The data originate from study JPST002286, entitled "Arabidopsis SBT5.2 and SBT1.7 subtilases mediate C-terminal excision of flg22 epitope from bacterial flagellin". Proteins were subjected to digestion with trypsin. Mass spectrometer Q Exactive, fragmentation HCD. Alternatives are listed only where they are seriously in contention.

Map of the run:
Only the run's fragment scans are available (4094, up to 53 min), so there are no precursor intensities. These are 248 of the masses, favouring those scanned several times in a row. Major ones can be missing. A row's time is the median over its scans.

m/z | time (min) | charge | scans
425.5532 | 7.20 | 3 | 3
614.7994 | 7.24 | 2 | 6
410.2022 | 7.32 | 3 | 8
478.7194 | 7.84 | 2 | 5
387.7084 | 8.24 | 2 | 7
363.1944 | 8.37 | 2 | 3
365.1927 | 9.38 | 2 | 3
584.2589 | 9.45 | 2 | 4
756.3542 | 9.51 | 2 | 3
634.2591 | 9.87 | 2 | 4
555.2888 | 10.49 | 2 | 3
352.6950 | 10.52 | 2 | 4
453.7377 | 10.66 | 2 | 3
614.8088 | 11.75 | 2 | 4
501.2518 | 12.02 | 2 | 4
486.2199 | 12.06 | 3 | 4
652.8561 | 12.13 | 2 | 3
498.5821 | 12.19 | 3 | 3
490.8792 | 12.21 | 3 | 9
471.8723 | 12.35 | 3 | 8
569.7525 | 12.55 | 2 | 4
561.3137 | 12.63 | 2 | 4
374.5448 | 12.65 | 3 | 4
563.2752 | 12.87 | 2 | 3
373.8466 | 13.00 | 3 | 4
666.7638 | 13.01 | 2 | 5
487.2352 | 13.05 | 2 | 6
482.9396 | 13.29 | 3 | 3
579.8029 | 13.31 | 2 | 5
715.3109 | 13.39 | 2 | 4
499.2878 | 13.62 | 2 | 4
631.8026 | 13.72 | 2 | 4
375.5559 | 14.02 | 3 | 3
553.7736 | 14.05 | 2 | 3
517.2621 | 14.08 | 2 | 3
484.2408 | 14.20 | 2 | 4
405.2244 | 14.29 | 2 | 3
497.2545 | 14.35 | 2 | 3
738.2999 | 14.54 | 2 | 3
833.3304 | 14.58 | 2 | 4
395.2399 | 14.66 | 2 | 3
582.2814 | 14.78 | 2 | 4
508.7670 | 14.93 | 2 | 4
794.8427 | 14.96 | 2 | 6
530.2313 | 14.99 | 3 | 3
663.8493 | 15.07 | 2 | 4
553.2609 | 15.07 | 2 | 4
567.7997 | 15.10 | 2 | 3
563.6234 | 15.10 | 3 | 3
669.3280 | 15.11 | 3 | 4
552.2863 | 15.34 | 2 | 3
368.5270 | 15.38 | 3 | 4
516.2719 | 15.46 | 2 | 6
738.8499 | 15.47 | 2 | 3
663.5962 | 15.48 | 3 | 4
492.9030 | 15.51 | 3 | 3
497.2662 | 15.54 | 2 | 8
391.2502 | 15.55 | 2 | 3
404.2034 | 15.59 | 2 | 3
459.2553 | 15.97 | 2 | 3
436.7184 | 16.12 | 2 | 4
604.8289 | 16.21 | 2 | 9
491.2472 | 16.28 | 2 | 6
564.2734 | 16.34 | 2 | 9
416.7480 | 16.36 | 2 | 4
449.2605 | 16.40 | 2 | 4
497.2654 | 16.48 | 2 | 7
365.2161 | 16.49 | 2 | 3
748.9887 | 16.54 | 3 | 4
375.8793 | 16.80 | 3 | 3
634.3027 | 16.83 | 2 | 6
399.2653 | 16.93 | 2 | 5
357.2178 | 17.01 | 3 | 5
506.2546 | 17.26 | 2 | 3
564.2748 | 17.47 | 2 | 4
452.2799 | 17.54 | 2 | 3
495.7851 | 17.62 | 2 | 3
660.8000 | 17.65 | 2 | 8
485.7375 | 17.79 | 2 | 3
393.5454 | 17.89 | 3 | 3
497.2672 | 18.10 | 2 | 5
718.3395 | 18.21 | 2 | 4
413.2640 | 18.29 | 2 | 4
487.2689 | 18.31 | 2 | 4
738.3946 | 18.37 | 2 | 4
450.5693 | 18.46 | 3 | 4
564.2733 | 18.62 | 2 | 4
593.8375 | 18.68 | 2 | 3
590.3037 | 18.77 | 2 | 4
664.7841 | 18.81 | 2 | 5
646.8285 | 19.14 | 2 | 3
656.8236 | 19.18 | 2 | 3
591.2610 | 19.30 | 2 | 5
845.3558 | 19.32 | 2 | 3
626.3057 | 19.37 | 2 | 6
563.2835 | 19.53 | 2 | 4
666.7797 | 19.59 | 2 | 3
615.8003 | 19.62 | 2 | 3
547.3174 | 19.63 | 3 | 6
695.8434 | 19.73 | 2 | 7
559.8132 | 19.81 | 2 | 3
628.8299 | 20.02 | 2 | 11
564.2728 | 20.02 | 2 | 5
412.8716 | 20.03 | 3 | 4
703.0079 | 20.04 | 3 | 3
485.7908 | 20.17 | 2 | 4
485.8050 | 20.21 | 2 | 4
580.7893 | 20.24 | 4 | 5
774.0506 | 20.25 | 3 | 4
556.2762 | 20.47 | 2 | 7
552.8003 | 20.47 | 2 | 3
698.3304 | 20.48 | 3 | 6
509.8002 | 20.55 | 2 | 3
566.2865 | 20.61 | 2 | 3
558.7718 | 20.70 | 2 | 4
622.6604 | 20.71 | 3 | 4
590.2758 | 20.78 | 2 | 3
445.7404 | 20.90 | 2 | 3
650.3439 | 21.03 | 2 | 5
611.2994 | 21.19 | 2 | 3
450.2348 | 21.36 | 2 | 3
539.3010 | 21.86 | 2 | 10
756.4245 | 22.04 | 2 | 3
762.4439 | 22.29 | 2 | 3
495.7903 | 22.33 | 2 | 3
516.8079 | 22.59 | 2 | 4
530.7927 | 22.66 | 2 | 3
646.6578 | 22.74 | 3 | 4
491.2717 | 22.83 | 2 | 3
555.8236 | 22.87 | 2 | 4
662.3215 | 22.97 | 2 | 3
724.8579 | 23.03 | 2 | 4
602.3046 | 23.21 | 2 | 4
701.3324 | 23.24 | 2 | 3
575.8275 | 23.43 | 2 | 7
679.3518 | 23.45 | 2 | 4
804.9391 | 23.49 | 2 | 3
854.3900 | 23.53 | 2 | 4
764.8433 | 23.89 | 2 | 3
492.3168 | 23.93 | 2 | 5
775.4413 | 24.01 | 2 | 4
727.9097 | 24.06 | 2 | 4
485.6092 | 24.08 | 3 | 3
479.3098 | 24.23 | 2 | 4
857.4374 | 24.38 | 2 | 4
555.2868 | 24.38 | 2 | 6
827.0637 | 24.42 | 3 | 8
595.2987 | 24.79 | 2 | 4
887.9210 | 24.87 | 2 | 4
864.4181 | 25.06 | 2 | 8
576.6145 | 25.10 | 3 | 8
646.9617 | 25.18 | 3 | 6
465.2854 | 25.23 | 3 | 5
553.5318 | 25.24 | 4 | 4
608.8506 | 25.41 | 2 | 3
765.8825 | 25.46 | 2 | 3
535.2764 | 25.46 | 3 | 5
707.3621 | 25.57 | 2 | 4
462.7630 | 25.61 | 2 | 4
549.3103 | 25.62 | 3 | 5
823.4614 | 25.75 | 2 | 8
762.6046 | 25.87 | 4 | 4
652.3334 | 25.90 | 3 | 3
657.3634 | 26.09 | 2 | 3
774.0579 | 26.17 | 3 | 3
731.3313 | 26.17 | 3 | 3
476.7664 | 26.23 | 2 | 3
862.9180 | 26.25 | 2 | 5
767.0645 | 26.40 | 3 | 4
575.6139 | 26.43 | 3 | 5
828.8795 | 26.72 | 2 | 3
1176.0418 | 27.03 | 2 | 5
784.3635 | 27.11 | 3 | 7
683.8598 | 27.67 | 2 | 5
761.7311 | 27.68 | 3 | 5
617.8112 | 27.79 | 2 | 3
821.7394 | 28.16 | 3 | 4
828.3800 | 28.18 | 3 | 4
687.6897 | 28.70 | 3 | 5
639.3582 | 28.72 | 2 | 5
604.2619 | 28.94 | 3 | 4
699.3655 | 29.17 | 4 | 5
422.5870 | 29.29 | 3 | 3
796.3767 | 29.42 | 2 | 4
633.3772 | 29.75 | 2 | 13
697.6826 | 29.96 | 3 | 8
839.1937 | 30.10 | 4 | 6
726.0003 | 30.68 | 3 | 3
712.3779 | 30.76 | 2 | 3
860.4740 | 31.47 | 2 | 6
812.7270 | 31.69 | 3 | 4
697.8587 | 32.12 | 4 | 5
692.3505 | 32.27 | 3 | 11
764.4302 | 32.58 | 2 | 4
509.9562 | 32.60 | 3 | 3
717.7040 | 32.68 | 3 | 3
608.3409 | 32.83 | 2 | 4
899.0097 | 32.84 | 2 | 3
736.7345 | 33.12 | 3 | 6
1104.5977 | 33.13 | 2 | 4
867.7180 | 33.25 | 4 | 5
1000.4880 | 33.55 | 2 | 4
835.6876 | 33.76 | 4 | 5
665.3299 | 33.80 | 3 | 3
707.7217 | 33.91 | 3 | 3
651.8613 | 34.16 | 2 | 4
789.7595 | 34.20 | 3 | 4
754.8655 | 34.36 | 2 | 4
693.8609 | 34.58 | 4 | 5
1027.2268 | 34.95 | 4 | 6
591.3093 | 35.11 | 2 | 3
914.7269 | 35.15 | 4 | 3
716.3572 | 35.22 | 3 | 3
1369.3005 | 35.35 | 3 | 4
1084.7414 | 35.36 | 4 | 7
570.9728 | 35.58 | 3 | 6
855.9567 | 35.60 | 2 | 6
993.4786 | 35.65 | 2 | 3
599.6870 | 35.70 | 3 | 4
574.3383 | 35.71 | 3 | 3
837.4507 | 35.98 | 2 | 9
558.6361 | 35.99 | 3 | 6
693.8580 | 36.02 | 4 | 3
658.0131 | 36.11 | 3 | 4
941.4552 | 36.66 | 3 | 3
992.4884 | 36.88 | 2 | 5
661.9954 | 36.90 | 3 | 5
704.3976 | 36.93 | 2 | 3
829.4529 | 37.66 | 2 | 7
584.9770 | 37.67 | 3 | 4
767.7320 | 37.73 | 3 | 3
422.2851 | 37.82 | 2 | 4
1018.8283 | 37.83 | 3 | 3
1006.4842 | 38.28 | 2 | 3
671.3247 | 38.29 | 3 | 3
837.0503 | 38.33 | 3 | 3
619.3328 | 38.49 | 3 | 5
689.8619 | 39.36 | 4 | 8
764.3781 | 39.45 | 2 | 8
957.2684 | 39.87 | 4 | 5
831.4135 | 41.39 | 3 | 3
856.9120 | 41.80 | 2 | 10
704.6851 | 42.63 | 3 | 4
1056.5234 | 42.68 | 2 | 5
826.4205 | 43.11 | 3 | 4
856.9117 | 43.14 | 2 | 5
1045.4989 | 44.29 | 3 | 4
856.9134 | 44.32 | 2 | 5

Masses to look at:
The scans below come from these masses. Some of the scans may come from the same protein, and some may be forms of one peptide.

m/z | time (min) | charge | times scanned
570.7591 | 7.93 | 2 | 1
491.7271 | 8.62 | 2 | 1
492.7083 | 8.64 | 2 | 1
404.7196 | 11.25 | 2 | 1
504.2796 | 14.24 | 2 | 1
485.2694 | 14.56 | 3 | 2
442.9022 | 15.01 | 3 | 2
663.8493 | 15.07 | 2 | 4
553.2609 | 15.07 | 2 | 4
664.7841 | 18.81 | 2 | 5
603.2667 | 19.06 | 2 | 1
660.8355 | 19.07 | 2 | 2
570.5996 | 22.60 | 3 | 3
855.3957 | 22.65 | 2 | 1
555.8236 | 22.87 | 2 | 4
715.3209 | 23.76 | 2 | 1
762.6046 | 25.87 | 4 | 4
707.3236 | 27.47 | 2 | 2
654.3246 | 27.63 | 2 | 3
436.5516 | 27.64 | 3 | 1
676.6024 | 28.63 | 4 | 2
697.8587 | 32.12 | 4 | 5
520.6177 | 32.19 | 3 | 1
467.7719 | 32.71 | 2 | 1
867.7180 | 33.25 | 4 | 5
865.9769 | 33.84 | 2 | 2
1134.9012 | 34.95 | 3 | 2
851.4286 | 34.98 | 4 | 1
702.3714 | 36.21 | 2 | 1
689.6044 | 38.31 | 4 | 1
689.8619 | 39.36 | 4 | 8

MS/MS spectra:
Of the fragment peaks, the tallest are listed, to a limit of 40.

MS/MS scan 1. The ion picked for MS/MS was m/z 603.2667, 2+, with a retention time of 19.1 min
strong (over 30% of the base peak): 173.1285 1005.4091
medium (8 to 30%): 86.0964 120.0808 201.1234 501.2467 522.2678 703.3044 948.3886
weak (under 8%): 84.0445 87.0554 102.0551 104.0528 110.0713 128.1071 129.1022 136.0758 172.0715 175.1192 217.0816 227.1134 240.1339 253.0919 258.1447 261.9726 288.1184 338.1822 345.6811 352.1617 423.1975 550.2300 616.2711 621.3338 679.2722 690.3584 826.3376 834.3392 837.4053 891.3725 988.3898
Peptide candidates:
1) SLGGGMSDYYR (0.99)
Matched peaks:
m/z 86.10: imm L/I
m/z 104.05: imm M
m/z 136.08: imm Y
m/z 172.07: internal GGG
m/z 173.13: a2
m/z 175.12: y1
m/z 201.12: b2
m/z 240.13: b3-H2O
m/z 258.14: b3
m/z 338.18: y2
m/z 501.25: y3
m/z 616.27: y4
m/z 703.30: y5
m/z 834.34: y6
m/z 891.37: y7
m/z 948.39: y8
m/z 988.39: y9-NH3
m/z 1005.41: y9

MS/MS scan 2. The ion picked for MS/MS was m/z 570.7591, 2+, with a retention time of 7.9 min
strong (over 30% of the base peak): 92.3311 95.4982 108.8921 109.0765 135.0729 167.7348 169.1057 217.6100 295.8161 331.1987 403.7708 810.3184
Peptide candidates:
1) RNYTC(cam)DPSK (0.60)
Matched peaks:
m/z 331.20: y3
m/z 810.32: b6

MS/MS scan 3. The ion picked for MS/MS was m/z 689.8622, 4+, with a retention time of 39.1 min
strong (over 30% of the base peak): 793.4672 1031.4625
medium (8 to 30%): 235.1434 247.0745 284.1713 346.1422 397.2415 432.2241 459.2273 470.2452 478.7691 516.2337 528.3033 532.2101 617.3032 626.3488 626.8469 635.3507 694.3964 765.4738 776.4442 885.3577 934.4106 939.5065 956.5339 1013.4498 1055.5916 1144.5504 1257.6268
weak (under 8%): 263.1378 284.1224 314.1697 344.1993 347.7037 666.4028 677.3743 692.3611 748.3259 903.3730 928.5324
Peptide candidates:
1) QQRPLAVYVVDMVLLPGEMFGEHK (0.90)
Matched peaks:
m/z 235.14: internal VY-CO
m/z 247.07: internal DM
m/z 263.14: internal VY
m/z 284.12: internal PGE
m/z 284.17: y2
m/z 314.17: internal VVD
m/z 344.20: internal MVL
m/z 346.14: internal VDM
m/z 347.70: b6^2+
m/z 397.24: b7^2+
m/z 459.23: internal DMVL
m/z 478.77: b8^2+
m/z 516.23: y9^2+
m/z 528.30: b9^2+
m/z 617.30: y5
m/z 626.35: b11-H2O^2+
m/z 626.85: b11-H2O^2+ 13C
m/z 635.35: b11^2+
m/z 666.40: a6
m/z 677.37: b6-NH3
m/z 692.36: b12-NH3^2+
m/z 694.40: b6
m/z 765.47: a7
m/z 776.44: b7-NH3
m/z 793.47: b7
m/z 928.53: a8
m/z 934.41: y8
m/z 939.51: b8-NH3
m/z 956.53: b8
m/z 1013.45: y9-H2O
m/z 1031.46: y9
m/z 1055.59: b9
m/z 1144.55: y10
m/z 1257.63: y11

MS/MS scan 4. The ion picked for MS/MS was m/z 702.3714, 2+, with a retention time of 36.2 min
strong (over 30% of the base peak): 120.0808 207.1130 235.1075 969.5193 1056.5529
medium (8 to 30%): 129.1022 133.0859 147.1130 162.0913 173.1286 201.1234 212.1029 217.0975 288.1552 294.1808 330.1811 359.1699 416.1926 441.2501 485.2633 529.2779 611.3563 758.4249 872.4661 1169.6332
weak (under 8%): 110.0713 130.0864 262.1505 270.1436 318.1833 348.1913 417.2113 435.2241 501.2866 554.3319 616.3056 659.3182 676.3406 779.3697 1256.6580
Peptide candidates:
1) FSLSPNFGIFFK (0.99)
Matched peaks:
m/z 120.08: imm F
m/z 129.10: y1-H2O
m/z 130.09: y1-NH3
m/z 147.11: y1
m/z 173.13: internal SL-CO
m/z 201.12: internal SL
m/z 207.11: a2
m/z 212.10: internal PN
m/z 217.10: b2-H2O
m/z 235.11: b2
m/z 270.14: internal SLS-H2O
m/z 288.16: internal SLS
m/z 294.18: y2
m/z 318.18: internal FGI
m/z 330.18: b3-H2O
m/z 348.19: b3
m/z 359.17: internal PNF
m/z 416.19: internal PNFG
m/z 417.21: b4-H2O
m/z 435.22: b4
m/z 441.25: y3
m/z 485.26: y8^2+
m/z 529.28: internal PNFGI
m/z 554.33: y4
m/z 611.36: y5
m/z 676.34: internal PNFGIF
m/z 758.42: y6
m/z 872.47: y7
m/z 969.52: y8
m/z 1056.55: y9
m/z 1169.63: y10
m/z 1256.66: y11

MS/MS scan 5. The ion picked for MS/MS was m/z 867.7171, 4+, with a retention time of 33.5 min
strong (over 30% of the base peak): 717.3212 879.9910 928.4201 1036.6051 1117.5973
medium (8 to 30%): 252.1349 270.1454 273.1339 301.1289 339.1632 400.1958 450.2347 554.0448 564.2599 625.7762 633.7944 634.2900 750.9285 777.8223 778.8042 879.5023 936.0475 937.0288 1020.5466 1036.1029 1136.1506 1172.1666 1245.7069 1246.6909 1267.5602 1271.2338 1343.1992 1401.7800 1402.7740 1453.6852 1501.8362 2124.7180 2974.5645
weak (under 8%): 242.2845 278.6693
Peptide candidates:
1) HYVTTDPNPTASISILGTVVGVKPSPVVAAFSSR (0.90)
Matched peaks:
m/z 252.13: internal PTA-H2O
m/z 270.15: internal PTA
m/z 273.13: a2
m/z 301.13: b2
m/z 400.20: b3
m/z 633.79: b12-H2O^2+
m/z 634.29: b12-NH3^2+
m/z 717.32: b6
m/z 750.93: y15^2+
m/z 879.50: y18^2+
m/z 928.42: b8
m/z 936.05: y19^2+
m/z 1020.55: y10
m/z 1036.10: y21^2+
m/z 1036.61: y21^2+ 13C
m/z 1117.60: y11
m/z 1136.15: y23^2+
m/z 1245.71: y12
m/z 1267.56: b12-NH3
m/z 1401.78: y14
m/z 1402.77: y14 13C

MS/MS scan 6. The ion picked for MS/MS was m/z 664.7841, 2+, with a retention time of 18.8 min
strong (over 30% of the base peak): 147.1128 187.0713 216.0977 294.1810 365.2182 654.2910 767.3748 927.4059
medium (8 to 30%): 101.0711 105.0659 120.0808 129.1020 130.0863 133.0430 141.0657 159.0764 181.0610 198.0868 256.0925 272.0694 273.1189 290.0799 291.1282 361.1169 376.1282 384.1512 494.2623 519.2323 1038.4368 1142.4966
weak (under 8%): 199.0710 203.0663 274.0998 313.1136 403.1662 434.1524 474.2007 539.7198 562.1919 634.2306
Peptide candidates:
1) ADSQC(cam)LC(cam)EAFK (0.99)
Matched peaks:
m/z 101.07: imm Q
m/z 120.08: imm F
m/z 129.10: y1-H2O
m/z 130.09: y1-NH3
m/z 133.04: imm C(cam)
m/z 147.11: y1
m/z 159.08: a2
m/z 187.07: b2
m/z 198.09: internal SQ-H2O
m/z 203.07: internal DS
m/z 216.10: internal SQ
m/z 256.09: b3-H2O
m/z 272.07: internal C(cam)E-H2O
m/z 274.10: b3
m/z 290.08: internal C(cam)E
m/z 294.18: y2
m/z 361.12: internal C(cam)EA
m/z 365.22: y3
m/z 376.13: internal SQC(cam)
m/z 384.15: b4-H2O
m/z 403.17: internal LC(cam)E
m/z 434.15: internal C(cam)LC(cam)
m/z 474.20: internal LC(cam)EA
m/z 494.26: y4
m/z 519.23: y8-H2O^2+
m/z 562.19: b5
m/z 654.29: y5
m/z 767.37: y6
m/z 927.41: y7
m/z 1038.44: y8-NH3
m/z 1142.50: y9

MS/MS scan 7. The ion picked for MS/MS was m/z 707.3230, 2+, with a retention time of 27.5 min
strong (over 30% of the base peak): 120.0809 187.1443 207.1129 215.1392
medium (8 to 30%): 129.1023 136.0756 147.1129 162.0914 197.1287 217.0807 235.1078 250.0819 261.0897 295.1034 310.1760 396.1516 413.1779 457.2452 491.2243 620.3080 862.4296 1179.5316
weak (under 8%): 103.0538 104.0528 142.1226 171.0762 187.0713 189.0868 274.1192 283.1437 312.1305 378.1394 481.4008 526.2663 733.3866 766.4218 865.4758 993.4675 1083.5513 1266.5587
Peptide candidates:
1) FSGEMEIYFYK (0.99)
Matched peaks:
m/z 104.05: imm M
m/z 120.08: imm F
m/z 129.10: y1-H2O
m/z 136.08: imm Y
m/z 147.11: y1
m/z 187.07: internal GE
m/z 207.11: a2
m/z 235.11: b2
m/z 261.09: internal EM
m/z 274.12: b3-H2O
m/z 310.18: y2
m/z 457.25: y3
m/z 620.31: y4
m/z 733.39: y5
m/z 862.43: y6
m/z 993.47: y7
m/z 1179.53: y9
m/z 1266.56: y10

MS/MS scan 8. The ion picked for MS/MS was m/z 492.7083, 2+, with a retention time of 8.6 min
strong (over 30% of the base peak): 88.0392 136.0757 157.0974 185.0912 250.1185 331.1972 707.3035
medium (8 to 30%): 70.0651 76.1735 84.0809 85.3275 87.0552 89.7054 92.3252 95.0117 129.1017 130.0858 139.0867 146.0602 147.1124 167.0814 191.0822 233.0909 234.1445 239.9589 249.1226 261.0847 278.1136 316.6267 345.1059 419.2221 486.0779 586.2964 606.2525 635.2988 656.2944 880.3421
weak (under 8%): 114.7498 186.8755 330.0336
Peptide candidates:
1) NYTC(cam)DPSK (0.99)
Matched peaks:
m/z 70.07: imm P
m/z 84.08: imm K-NH3
m/z 87.06: a1
m/z 88.04: imm D
m/z 129.10: y1-H2O
m/z 130.09: y1-NH3
m/z 136.08: imm Y
m/z 147.11: y1
m/z 157.10: internal PS-CO
m/z 167.08: internal PS-H2O
m/z 185.09: internal PS
m/z 234.14: y2
m/z 250.12: a2
m/z 261.08: b2-NH3
m/z 278.11: b2
m/z 331.20: y3
m/z 606.25: y5
m/z 707.30: y6

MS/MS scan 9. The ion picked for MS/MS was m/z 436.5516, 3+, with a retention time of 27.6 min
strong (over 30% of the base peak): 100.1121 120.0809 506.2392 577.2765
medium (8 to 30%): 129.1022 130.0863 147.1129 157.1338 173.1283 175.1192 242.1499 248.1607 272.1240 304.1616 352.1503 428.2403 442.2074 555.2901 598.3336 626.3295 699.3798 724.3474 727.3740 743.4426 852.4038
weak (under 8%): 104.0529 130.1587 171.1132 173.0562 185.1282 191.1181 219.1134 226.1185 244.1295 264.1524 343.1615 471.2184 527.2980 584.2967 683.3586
Peptide candidates:
1) DGVAIGAFAAMER (0.99)
Matched peaks:
m/z 104.05: imm M
m/z 120.08: imm F
m/z 157.13: internal AI-CO
m/z 171.11: internal VA
m/z 173.06: b2
m/z 175.12: y1
m/z 185.13: internal AI
m/z 191.12: internal AF-CO
m/z 219.11: internal AF
m/z 242.15: internal AIG
m/z 244.13: a3
m/z 272.12: b3
m/z 304.16: y2
m/z 343.16: b4
m/z 506.24: y4
m/z 577.28: y5
m/z 724.35: y6
m/z 852.40: y8

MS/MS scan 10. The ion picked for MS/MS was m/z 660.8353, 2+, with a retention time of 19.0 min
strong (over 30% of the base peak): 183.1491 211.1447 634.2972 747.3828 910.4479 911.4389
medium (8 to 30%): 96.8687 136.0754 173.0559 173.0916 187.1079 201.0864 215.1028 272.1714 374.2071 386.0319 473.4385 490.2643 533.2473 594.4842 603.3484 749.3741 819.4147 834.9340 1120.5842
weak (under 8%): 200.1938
Peptide candidates:
1) AEPIYITTC(cam)PR (0.99)
Matched peaks:
m/z 136.08: imm Y
m/z 173.09: a2
m/z 183.15: internal PI-CO
m/z 201.09: b2
m/z 211.14: internal PI
m/z 272.17: y2
m/z 374.21: internal PIY
m/z 533.25: y4
m/z 634.30: y5
m/z 747.38: y6
m/z 910.45: y7
m/z 1120.58: y9

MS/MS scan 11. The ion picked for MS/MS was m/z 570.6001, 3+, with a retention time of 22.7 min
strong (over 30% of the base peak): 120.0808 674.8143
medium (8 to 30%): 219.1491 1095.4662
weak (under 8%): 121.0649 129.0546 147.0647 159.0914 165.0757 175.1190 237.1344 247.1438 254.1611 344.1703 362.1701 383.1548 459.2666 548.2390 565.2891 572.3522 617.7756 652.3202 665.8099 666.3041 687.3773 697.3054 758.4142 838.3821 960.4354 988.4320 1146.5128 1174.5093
Peptide candidates:
1) FVDPRPC(cam)GESGFWR (0.99)
Matched peaks:
m/z 120.08: imm F
m/z 159.09: imm W
m/z 175.12: y1
m/z 219.15: a2
m/z 247.14: b2
m/z 254.16: internal PR
m/z 344.17: y2-NH3
m/z 362.17: b3
m/z 548.24: y9^2+
m/z 565.29: y4
m/z 617.78: y10-NH3^2+
m/z 652.32: y5
m/z 665.81: y11-H2O^2+
m/z 674.81: y11^2+
m/z 697.31: internal PRPC(cam)GE
m/z 838.38: y7
m/z 1095.47: y9

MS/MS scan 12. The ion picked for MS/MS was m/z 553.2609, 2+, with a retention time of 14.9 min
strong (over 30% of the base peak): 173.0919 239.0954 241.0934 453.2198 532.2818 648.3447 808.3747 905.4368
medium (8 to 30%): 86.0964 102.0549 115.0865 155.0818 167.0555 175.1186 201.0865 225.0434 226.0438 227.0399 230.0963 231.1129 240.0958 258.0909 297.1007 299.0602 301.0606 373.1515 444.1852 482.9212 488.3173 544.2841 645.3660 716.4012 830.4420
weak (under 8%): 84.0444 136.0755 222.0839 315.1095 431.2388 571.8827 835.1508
Peptide candidates:
1) AEPC(cam)C(cam)SIIR (0.99)
Matched peaks:
m/z 84.04: imm E-H2O
m/z 86.10: imm L/I
m/z 102.05: imm E
m/z 173.09: a2
m/z 175.12: y1
m/z 201.09: b2
m/z 230.10: internal PC(cam)-CO
m/z 258.09: internal PC(cam)
m/z 453.22: y7^2+
m/z 488.32: y4
m/z 648.34: y5
m/z 808.37: y6
m/z 905.44: y7

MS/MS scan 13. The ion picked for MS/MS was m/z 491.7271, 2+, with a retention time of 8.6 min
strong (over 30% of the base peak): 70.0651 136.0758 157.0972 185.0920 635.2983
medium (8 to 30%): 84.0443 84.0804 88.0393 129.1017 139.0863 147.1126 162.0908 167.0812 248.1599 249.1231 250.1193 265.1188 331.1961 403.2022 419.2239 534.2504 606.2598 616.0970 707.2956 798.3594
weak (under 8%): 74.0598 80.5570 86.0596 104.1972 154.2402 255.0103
Peptide candidates:
1) SPTYDSANK (0.98)
Matched peaks:
m/z 70.07: imm P
m/z 74.06: imm T
m/z 84.08: imm K-NH3
m/z 88.04: imm D
m/z 129.10: y1-H2O
m/z 136.08: imm Y
m/z 147.11: y1
m/z 157.10: a2
m/z 167.08: b2-H2O
m/z 185.09: b2
m/z 265.12: internal TY
m/z 419.22: y4
m/z 534.25: y5
m/z 798.36: y7

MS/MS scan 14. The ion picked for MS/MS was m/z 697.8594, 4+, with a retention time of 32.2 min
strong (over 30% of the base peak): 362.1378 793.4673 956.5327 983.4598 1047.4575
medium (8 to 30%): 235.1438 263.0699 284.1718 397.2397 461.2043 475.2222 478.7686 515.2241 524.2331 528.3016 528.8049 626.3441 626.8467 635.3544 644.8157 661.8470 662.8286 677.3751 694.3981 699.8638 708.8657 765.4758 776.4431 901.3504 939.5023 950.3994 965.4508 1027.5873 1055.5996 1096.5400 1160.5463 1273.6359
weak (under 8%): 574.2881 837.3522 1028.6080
Against scan 3, the neutral mass is about 31.99 Da heavier. Recurring here: scan 3's b7, b7^2+, b8, b8^2+, b9, b9^2+, b11^2+ and y2.
Peptide candidates:
1) QQRPLAVYVVDM(ox)VLLPGEM(ox)FGEHK (0.90)
Matched peaks:
m/z 263.07: internal DM(ox)
m/z 284.17: y2
m/z 362.14: internal VDM(ox)
m/z 397.24: b7^2+
m/z 461.20: internal VVDM(ox)
m/z 475.22: internal DM(ox)VL
m/z 478.77: b8^2+
m/z 515.22: y9-H2O^2+
m/z 524.23: y9^2+
m/z 528.30: b9^2+
m/z 528.80: b9^2+ 13C
m/z 626.34: b11-H2O^2+
m/z 626.85: b11-NH3^2+
m/z 635.35: b11^2+
m/z 677.38: b6-NH3
m/z 694.40: b6
m/z 699.86: b12-H2O^2+
m/z 708.87: b12^2+
m/z 765.48: a7
m/z 776.44: b7-NH3
m/z 793.47: b7
m/z 939.50: b8-NH3
m/z 950.40: y8
m/z 956.53: b8
m/z 983.46: y9-CH4SO
m/z 1047.46: y9
m/z 1055.60: b9
m/z 1096.54: y10-CH4SO
m/z 1160.55: y10
m/z 1273.64: y11

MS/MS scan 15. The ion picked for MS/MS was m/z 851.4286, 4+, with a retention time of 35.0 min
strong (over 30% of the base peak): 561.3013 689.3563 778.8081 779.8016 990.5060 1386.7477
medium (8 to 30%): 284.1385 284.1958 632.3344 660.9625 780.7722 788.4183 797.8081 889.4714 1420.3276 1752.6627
Peptide candidates:
1) GILVSC(cam)SAGNAGPSSSSLSNVAPWITTVGAGTLDR (0.60)
Matched peaks:
m/z 284.14: internal PW
m/z 284.20: b3
m/z 561.30: y5
m/z 632.33: y6
m/z 689.36: y7
m/z 788.42: y8
m/z 889.47: y9
m/z 990.51: y10
m/z 1386.75: y13

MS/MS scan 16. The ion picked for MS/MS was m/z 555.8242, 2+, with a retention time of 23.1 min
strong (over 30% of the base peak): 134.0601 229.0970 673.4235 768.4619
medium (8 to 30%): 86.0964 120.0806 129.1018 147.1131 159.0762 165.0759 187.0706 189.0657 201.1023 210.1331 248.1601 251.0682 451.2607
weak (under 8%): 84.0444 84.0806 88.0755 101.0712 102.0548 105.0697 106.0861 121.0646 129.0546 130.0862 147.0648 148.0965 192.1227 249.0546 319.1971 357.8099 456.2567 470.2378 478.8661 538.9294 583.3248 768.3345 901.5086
Peptide candidates: no peptide assigned

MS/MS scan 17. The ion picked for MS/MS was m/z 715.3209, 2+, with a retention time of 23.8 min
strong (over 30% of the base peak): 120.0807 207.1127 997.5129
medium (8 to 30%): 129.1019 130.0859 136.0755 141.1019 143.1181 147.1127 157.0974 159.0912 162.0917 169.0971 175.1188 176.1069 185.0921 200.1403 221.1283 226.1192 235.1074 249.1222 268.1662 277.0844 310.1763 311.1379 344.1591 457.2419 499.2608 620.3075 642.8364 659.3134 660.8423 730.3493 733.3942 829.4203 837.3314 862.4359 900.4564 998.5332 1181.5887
Against scan 7, this peptide measures about 16.00 Da heavier. Recurring here: scan 7's b2, y1, y2, y3, y4, y5 and y6.
Peptide candidates:
1) FSGEM(ox)EIYFYK (0.99)
Matched peaks:
m/z 120.08: imm F
m/z 129.10: y1-H2O
m/z 130.09: y1-NH3
m/z 136.08: imm Y
m/z 147.11: y1
m/z 207.11: a2
m/z 235.11: b2
m/z 310.18: y2
m/z 457.24: y3
m/z 620.31: y4
m/z 733.39: y5
m/z 862.44: y6

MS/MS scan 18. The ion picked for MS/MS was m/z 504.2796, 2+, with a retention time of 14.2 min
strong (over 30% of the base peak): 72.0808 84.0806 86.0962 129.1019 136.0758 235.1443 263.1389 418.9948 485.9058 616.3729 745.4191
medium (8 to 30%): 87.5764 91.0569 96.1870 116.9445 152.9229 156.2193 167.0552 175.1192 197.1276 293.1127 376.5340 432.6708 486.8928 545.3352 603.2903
Peptide candidates:
1) VYEATAVVR (0.99)
Matched peaks:
m/z 72.08: imm V
m/z 136.08: imm Y
m/z 175.12: y1
m/z 235.14: a2
m/z 263.14: b2
m/z 293.11: internal YE
m/z 545.34: y5
m/z 616.37: y6
m/z 745.42: y7

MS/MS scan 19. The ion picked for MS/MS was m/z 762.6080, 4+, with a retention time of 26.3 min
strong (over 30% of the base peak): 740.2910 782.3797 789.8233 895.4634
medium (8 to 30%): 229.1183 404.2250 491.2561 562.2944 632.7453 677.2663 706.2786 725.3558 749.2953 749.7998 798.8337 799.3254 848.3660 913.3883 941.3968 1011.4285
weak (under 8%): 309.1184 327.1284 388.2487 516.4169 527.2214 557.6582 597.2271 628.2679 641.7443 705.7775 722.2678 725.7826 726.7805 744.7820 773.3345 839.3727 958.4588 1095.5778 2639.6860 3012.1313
Peptide candidates:
1) DDDGHGTHTSSTAAGSVVEGASLLGYASGTAR (0.90)
Matched peaks:
m/z 229.12: internal VE
m/z 404.23: y4
m/z 491.26: y5
m/z 562.29: y6
m/z 597.23: b12-H2O^2+
m/z 632.75: b13-H2O^2+
m/z 641.74: b13^2+
m/z 677.27: b14^2+
m/z 705.78: b15^2+
m/z 706.28: b15^2+ 13C
m/z 725.36: y7
m/z 740.29: b16-H2O^2+
m/z 749.30: b16^2+
m/z 749.80: b16^2+ 13C
m/z 782.38: y8
m/z 789.82: b17-H2O^2+
m/z 798.83: b17^2+
m/z 848.37: b18^2+
m/z 895.46: y9
m/z 941.40: b20^2+
m/z 1011.43: b22-H2O^2+
m/z 1095.58: y11

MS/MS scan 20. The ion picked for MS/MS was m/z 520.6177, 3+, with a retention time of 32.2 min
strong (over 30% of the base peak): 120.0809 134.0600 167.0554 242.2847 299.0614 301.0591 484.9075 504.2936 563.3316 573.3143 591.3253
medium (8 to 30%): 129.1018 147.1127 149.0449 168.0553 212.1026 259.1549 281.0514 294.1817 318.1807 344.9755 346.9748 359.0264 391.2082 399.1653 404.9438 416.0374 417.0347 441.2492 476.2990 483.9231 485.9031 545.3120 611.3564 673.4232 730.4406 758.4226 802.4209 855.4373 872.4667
Against scan 4, this peptide measures about 156.10 Da heavier. Recurring here: that scan's y1, y2, y3, y5, y6 and y7. Moved by the same mass: scan 4's b2 to 391.21 (b3 here), b3 to 504.29 (b4 here), b4 to 591.33 (b5 here).
Peptide candidates:
1) RFSLSPNFGIFFK (0.99)
Matched peaks:
m/z 120.08: imm F
m/z 129.10: y1-H2O
m/z 147.11: y1
m/z 294.18: y2
m/z 318.18: internal FGI
m/z 391.21: b3
m/z 441.25: y3
m/z 476.30: a4
m/z 504.29: b4
m/z 563.33: a5
m/z 573.31: b5-H2O
m/z 591.33: b5
m/z 611.36: y5
m/z 758.42: y6
m/z 802.42: b7
m/z 855.44: y7-NH3
m/z 872.47: y7

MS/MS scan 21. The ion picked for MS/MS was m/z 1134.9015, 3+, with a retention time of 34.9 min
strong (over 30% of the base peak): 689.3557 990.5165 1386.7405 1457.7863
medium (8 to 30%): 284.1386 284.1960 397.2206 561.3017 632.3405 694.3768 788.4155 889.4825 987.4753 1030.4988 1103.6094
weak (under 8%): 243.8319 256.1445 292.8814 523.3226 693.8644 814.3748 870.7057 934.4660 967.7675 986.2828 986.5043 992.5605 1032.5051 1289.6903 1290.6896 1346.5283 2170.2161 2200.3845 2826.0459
Peptide candidates:
1) GILVSC(cam)SAGNAGPSSSSLSNVAPWITTVGAGTLDR (0.90)
Matched peaks:
m/z 256.14: internal PW-CO
m/z 284.14: internal PW
m/z 284.20: b3
m/z 561.30: y5
m/z 632.34: y6
m/z 689.36: y7
m/z 693.86: y13^2+
m/z 788.42: y8
m/z 889.48: y9
m/z 990.52: y10
m/z 1030.50: b11
m/z 1103.61: y11
m/z 1289.69: y12
m/z 1290.69: y12 13C
m/z 1386.74: y13
m/z 1457.79: y14

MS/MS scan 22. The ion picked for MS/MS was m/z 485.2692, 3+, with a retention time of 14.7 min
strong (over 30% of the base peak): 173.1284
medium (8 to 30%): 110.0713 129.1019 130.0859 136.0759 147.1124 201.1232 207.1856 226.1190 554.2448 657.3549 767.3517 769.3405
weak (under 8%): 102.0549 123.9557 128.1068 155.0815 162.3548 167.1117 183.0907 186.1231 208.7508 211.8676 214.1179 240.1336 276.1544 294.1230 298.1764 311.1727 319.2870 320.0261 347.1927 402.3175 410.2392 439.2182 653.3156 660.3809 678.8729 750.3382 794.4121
Peptide candidates: not identified

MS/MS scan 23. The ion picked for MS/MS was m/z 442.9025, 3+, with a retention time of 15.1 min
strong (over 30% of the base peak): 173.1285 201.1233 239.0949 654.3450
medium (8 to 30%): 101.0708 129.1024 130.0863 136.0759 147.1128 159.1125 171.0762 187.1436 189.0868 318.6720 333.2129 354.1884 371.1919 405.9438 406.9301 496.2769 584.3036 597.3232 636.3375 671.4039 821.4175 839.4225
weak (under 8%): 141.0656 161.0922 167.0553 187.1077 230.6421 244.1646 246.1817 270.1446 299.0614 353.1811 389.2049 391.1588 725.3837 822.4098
Peptide candidates:
1) TVTSVGGAGTYSVK (0.99)
Matched peaks:
m/z 129.10: y1-H2O
m/z 130.09: y1-NH3
m/z 136.08: imm Y
m/z 147.11: y1
m/z 159.11: internal SV-CO
m/z 161.09: internal TS-CO
m/z 171.08: internal TS-H2O
m/z 173.13: a2
m/z 187.11: internal SV
m/z 189.09: internal TS
m/z 201.12: b2
m/z 246.18: y2
m/z 318.67: y6-H2O^2+
m/z 333.21: y3
m/z 354.19: y7-H2O^2+
m/z 371.19: b4-H2O
m/z 389.20: b4
m/z 496.28: y4
m/z 584.30: b7-H2O
m/z 597.32: y5
m/z 636.34: y6-H2O
m/z 654.35: y6
m/z 725.38: y7
m/z 821.42: y9-H2O
m/z 839.42: y9

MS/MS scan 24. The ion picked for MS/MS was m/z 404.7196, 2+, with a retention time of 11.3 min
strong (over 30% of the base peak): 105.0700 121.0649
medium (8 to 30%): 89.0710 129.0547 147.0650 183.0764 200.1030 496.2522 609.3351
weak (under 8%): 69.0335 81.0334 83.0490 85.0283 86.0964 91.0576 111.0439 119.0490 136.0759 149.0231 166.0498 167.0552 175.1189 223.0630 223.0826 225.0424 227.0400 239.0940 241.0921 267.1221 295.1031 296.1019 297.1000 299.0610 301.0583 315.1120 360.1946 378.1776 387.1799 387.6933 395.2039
Peptide candidates:
1) QALYTGR (0.90)
Matched peaks:
m/z 86.10: imm L/I
m/z 136.08: imm Y
m/z 175.12: y1
m/z 183.08: b2-NH3
m/z 200.10: b2
m/z 496.25: y4
m/z 609.34: y5

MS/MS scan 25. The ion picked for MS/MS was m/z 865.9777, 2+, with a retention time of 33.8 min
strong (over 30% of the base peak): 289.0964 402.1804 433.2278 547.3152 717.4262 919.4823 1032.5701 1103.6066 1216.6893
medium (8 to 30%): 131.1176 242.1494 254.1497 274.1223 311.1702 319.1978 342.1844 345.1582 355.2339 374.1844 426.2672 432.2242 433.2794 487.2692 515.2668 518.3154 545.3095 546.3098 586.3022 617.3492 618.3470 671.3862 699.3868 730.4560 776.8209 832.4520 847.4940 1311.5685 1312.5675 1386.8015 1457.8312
Peptide candidates:
1) IC(cam)AGILAISDGLLTTGR (0.99)
Matched peaks:
m/z 242.15: internal AGI
m/z 274.12: b2
m/z 289.10: internal C(cam)AG
m/z 345.16: b3
m/z 355.23: internal AGIL
m/z 374.18: a4
m/z 402.18: b4
m/z 487.27: a5
m/z 515.27: b5
m/z 547.32: y5
m/z 671.39: a7
m/z 699.39: b7
m/z 717.43: y7
m/z 832.45: y8
m/z 919.48: y9
m/z 1032.57: y10
m/z 1103.61: y11
m/z 1216.69: y12
m/z 1386.80: y14
m/z 1457.83: y15

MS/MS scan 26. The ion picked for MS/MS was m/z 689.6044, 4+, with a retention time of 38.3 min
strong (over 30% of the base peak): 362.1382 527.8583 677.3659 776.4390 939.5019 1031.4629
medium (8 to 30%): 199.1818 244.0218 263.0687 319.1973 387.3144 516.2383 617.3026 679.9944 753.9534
Relative to scan 3, this peptide measures about 1.03 Da lighter. Shared peaks include scan 3's y5, y9 and y9^2+.
Peptide candidates:
1) (pyro)-QQRPLAVYVVDM(ox)VLLPGEMFGEHK (0.60)
Matched peaks:
m/z 263.07: internal DM(ox)
m/z 362.14: internal VDM(ox)
m/z 516.24: y9^2+
m/z 617.30: y5
m/z 677.37: b6
m/z 776.44: b7
m/z 939.50: b8
m/z 1031.46: y9

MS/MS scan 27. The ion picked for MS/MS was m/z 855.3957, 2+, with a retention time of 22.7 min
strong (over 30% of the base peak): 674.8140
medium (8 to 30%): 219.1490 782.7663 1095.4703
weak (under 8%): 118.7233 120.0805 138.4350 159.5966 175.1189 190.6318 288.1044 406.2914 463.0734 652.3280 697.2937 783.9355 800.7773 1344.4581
The same neutral mass as scan 11, at another charge and at about the same time. Recurring here: that scan's y1, y5, y9 and y11^2+.
Peptide candidates:
1) FVDPRPC(cam)GESGFWR (0.90)
Matched peaks:
m/z 120.08: imm F
m/z 175.12: y1
m/z 219.15: a2
m/z 652.33: y5
m/z 674.81: y11^2+
m/z 1095.47: y9

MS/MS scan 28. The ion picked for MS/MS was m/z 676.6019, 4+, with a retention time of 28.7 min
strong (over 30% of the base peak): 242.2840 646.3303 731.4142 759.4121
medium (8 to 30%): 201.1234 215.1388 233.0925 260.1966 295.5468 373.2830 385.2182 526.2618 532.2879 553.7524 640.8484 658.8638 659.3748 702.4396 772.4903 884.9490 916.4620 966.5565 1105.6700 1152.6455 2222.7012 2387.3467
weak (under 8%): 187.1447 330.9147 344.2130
Peptide candidates:
1) RVEFNIISGTSM(ox)SC(cam)PHVSGLAALLK (0.90)
Matched peaks:
m/z 187.14: y3^2+
m/z 201.12: internal IS
m/z 260.20: y2
m/z 373.28: y3
m/z 385.22: b3
m/z 532.29: b4
m/z 646.33: b5
m/z 731.41: a6
m/z 759.41: b6
m/z 772.49: y8
m/z 916.46: y18^2+
m/z 1105.67: y11

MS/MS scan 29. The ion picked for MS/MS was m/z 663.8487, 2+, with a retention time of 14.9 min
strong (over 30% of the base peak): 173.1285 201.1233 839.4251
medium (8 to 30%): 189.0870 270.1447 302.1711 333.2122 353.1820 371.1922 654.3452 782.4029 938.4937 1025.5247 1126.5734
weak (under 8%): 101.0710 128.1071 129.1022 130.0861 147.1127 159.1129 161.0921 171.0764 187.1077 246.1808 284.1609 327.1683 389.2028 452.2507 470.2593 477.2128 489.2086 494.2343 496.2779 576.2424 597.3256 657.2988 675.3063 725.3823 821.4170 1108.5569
The same neutral mass as scan 23, in a different charge state and at about the same time. Shared peaks include that scan's y1, y2, y3, y4, y5, y6, y7 and y9.
Peptide candidates:
1) TVTSVGGAGTYSVK (0.99)
Matched peaks:
m/z 129.10: y1-H2O
m/z 130.09: y1-NH3
m/z 147.11: y1
m/z 159.11: internal SV-CO
m/z 161.09: internal TS-CO
m/z 171.08: internal TS-H2O
m/z 173.13: a2
m/z 187.11: internal SV
m/z 189.09: internal TS
m/z 201.12: b2
m/z 246.18: y2
m/z 284.16: b3-H2O
m/z 302.17: b3
m/z 333.21: y3
m/z 371.19: b4-H2O
m/z 389.20: b4
m/z 470.26: b5-H2O
m/z 496.28: y4
m/z 597.33: y5
m/z 654.35: y6
m/z 725.38: y7
m/z 782.40: y8
m/z 821.42: y9-H2O
m/z 839.43: y9
m/z 938.49: y10
m/z 1025.52: y11
m/z 1108.56: y12-H2O
m/z 1126.57: y12

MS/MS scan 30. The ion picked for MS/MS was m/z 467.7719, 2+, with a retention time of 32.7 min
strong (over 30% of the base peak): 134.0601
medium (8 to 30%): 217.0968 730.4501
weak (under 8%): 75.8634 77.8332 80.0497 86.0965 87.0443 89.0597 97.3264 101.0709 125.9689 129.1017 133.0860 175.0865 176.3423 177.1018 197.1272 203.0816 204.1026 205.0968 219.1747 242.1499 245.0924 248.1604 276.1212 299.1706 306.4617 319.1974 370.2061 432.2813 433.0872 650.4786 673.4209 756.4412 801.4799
Peptide candidates:
1) GQIAIGFTK (0.35)
Matched peaks:
m/z 86.10: imm L/I
m/z 101.07: imm Q
m/z 129.10: y1-H2O
m/z 248.16: y2
m/z 299.17: b3
m/z 370.21: b4

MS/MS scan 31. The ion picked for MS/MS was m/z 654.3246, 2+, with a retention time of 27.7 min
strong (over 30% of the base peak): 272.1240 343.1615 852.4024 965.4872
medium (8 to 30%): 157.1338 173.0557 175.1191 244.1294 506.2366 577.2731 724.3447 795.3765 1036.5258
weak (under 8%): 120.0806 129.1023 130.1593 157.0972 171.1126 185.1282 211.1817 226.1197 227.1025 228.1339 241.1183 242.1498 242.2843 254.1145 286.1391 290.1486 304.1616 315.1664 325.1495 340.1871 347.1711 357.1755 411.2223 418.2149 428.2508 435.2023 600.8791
The same neutral mass as scan 9, in a different charge state and at about the same time. The peaks in common include that scan's b3, b4, y1, y2, y4, y5, y6 and y8.
Peptide candidates:
1) DGVAIGAFAAMER (0.99)
Matched peaks:
m/z 120.08: imm F
m/z 129.10: internal GV-CO
m/z 157.10: internal GV
m/z 157.13: internal AI-CO
m/z 171.11: internal VA
m/z 173.06: b2
m/z 175.12: y1
m/z 185.13: internal AI
m/z 228.13: internal GVA
m/z 242.15: internal AIG
m/z 244.13: a3
m/z 254.11: b3-H2O
m/z 272.12: b3
m/z 290.15: internal AFA
m/z 304.16: y2
m/z 315.17: a4
m/z 325.15: b4-H2O
m/z 343.16: b4
m/z 347.17: internal GAFA
m/z 435.20: y3
m/z 506.24: y4
m/z 577.27: y5
m/z 724.34: y6
m/z 795.38: y7
m/z 852.40: y8
m/z 965.49: y9
m/z 1036.53: y10

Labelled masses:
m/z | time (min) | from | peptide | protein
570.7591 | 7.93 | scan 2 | RNYTC(cam)DPSK (uncertain) | SBT1.7, if the peptide is right
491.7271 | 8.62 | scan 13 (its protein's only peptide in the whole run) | SPTYDSANK | Dentin sialophosphoprotein (A0A1U7X9S0) (rests on one peptide)
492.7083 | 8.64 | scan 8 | NYTC(cam)DPSK | SBT1.7
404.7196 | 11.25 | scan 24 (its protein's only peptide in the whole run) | QALYTGR | ABC transporter B family member 19-like (A0AC58URP7) (rests on one peptide)
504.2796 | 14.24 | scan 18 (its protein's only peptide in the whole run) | VYEATAVVR | hypothetical protein (A0A7G2E300) (rests on one peptide)
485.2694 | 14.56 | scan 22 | not assigned | -
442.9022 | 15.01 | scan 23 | TVTSVGGAGTYSVK | SBT1.7
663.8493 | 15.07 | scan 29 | TVTSVGGAGTYSVK | SBT1.7
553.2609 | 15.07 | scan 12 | AEPC(cam)C(cam)SIIR | Extensin-like protein (Q9SUX2)
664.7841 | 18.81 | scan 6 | ADSQC(cam)LC(cam)EAFK | LTPG31
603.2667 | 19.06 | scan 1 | SLGGGMSDYYR | SBT1.7
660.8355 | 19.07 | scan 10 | AEPIYITTC(cam)PR | F15B8.20
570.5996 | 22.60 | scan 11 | FVDPRPC(cam)GESGFWR | KTI7
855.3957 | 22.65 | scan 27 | FVDPRPC(cam)GESGFWR | KTI7
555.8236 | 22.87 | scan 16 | not assigned | -
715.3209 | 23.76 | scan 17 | FSGEM(ox)EIYFYK | KTI7
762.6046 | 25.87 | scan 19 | DDDGHGTHTSSTAAGSVVEGASLLGYASGTAR | SBT1.7
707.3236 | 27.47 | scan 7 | FSGEMEIYFYK | KTI7
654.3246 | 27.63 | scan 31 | DGVAIGAFAAMER | SBT1.7
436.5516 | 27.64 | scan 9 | DGVAIGAFAAMER | SBT1.7
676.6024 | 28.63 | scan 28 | RVEFNIISGTSM(ox)SC(cam)PHVSGLAALLK | SBT1.7
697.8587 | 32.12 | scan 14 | QQRPLAVYVVDM(ox)VLLPGEM(ox)FGEHK | FLA9
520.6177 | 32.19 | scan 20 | RFSLSPNFGIFFK | Extensin-like protein (Q9SUX2)
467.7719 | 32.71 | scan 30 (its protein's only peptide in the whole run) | GQIAIGFTK (only a guess) | RANBPM, if the peptide is right (rests on one peptide)
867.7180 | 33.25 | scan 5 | HYVTTDPNPTASISILGTVVGVKPSPVVAAFSSR | SBT1.7
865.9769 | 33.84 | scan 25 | IC(cam)AGILAISDGLLTTGR | Extensin-like protein (Q9SUX2)
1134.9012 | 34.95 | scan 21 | GILVSC(cam)SAGNAGPSSSSLSNVAPWITTVGAGTLDR | SBT1.7
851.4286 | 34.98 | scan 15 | GILVSC(cam)SAGNAGPSSSSLSNVAPWITTVGAGTLDR (uncertain) | SBT1.7, if the peptide is right
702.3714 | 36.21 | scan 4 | FSLSPNFGIFFK | Extensin-like protein (Q9SUX2)
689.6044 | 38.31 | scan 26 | (pyro)-QQRPLAVYVVDM(ox)VLLPGEMFGEHK (uncertain) | FLA9, if the peptide is right
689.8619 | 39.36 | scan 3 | QQRPLAVYVVDMVLLPGEMFGEHK | FLA9

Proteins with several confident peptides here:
- Scans 1, 5, 8, 9, 19, 21, 23, 28, 29 and 31: 8 peptides of Subtilisin-like protease SBT1.7 (SBT1.7, O65351, Arabidopsis thaliana). These scans cover residues 208-239, 281-339, 459-492, 532-556, 644-651 and 678-691 of its 757 residues. Scans 2 and 15 may belong here too.
- Scans 4, 12, 20 and 25: 4 peptides of Extensin-like protein (At4g22470, Q9SUX2, Arabidopsis thaliana). These scans cover residues 189-214 and 233-245 of its 379 residues.
- Scans 7, 11, 17 and 27: 2 peptides of Kunitz trypsin inhibitor 7 (KTI7, Q9M8Y9, Arabidopsis thaliana). These scans cover residues 109-122 and 187-197 of its 202 residues.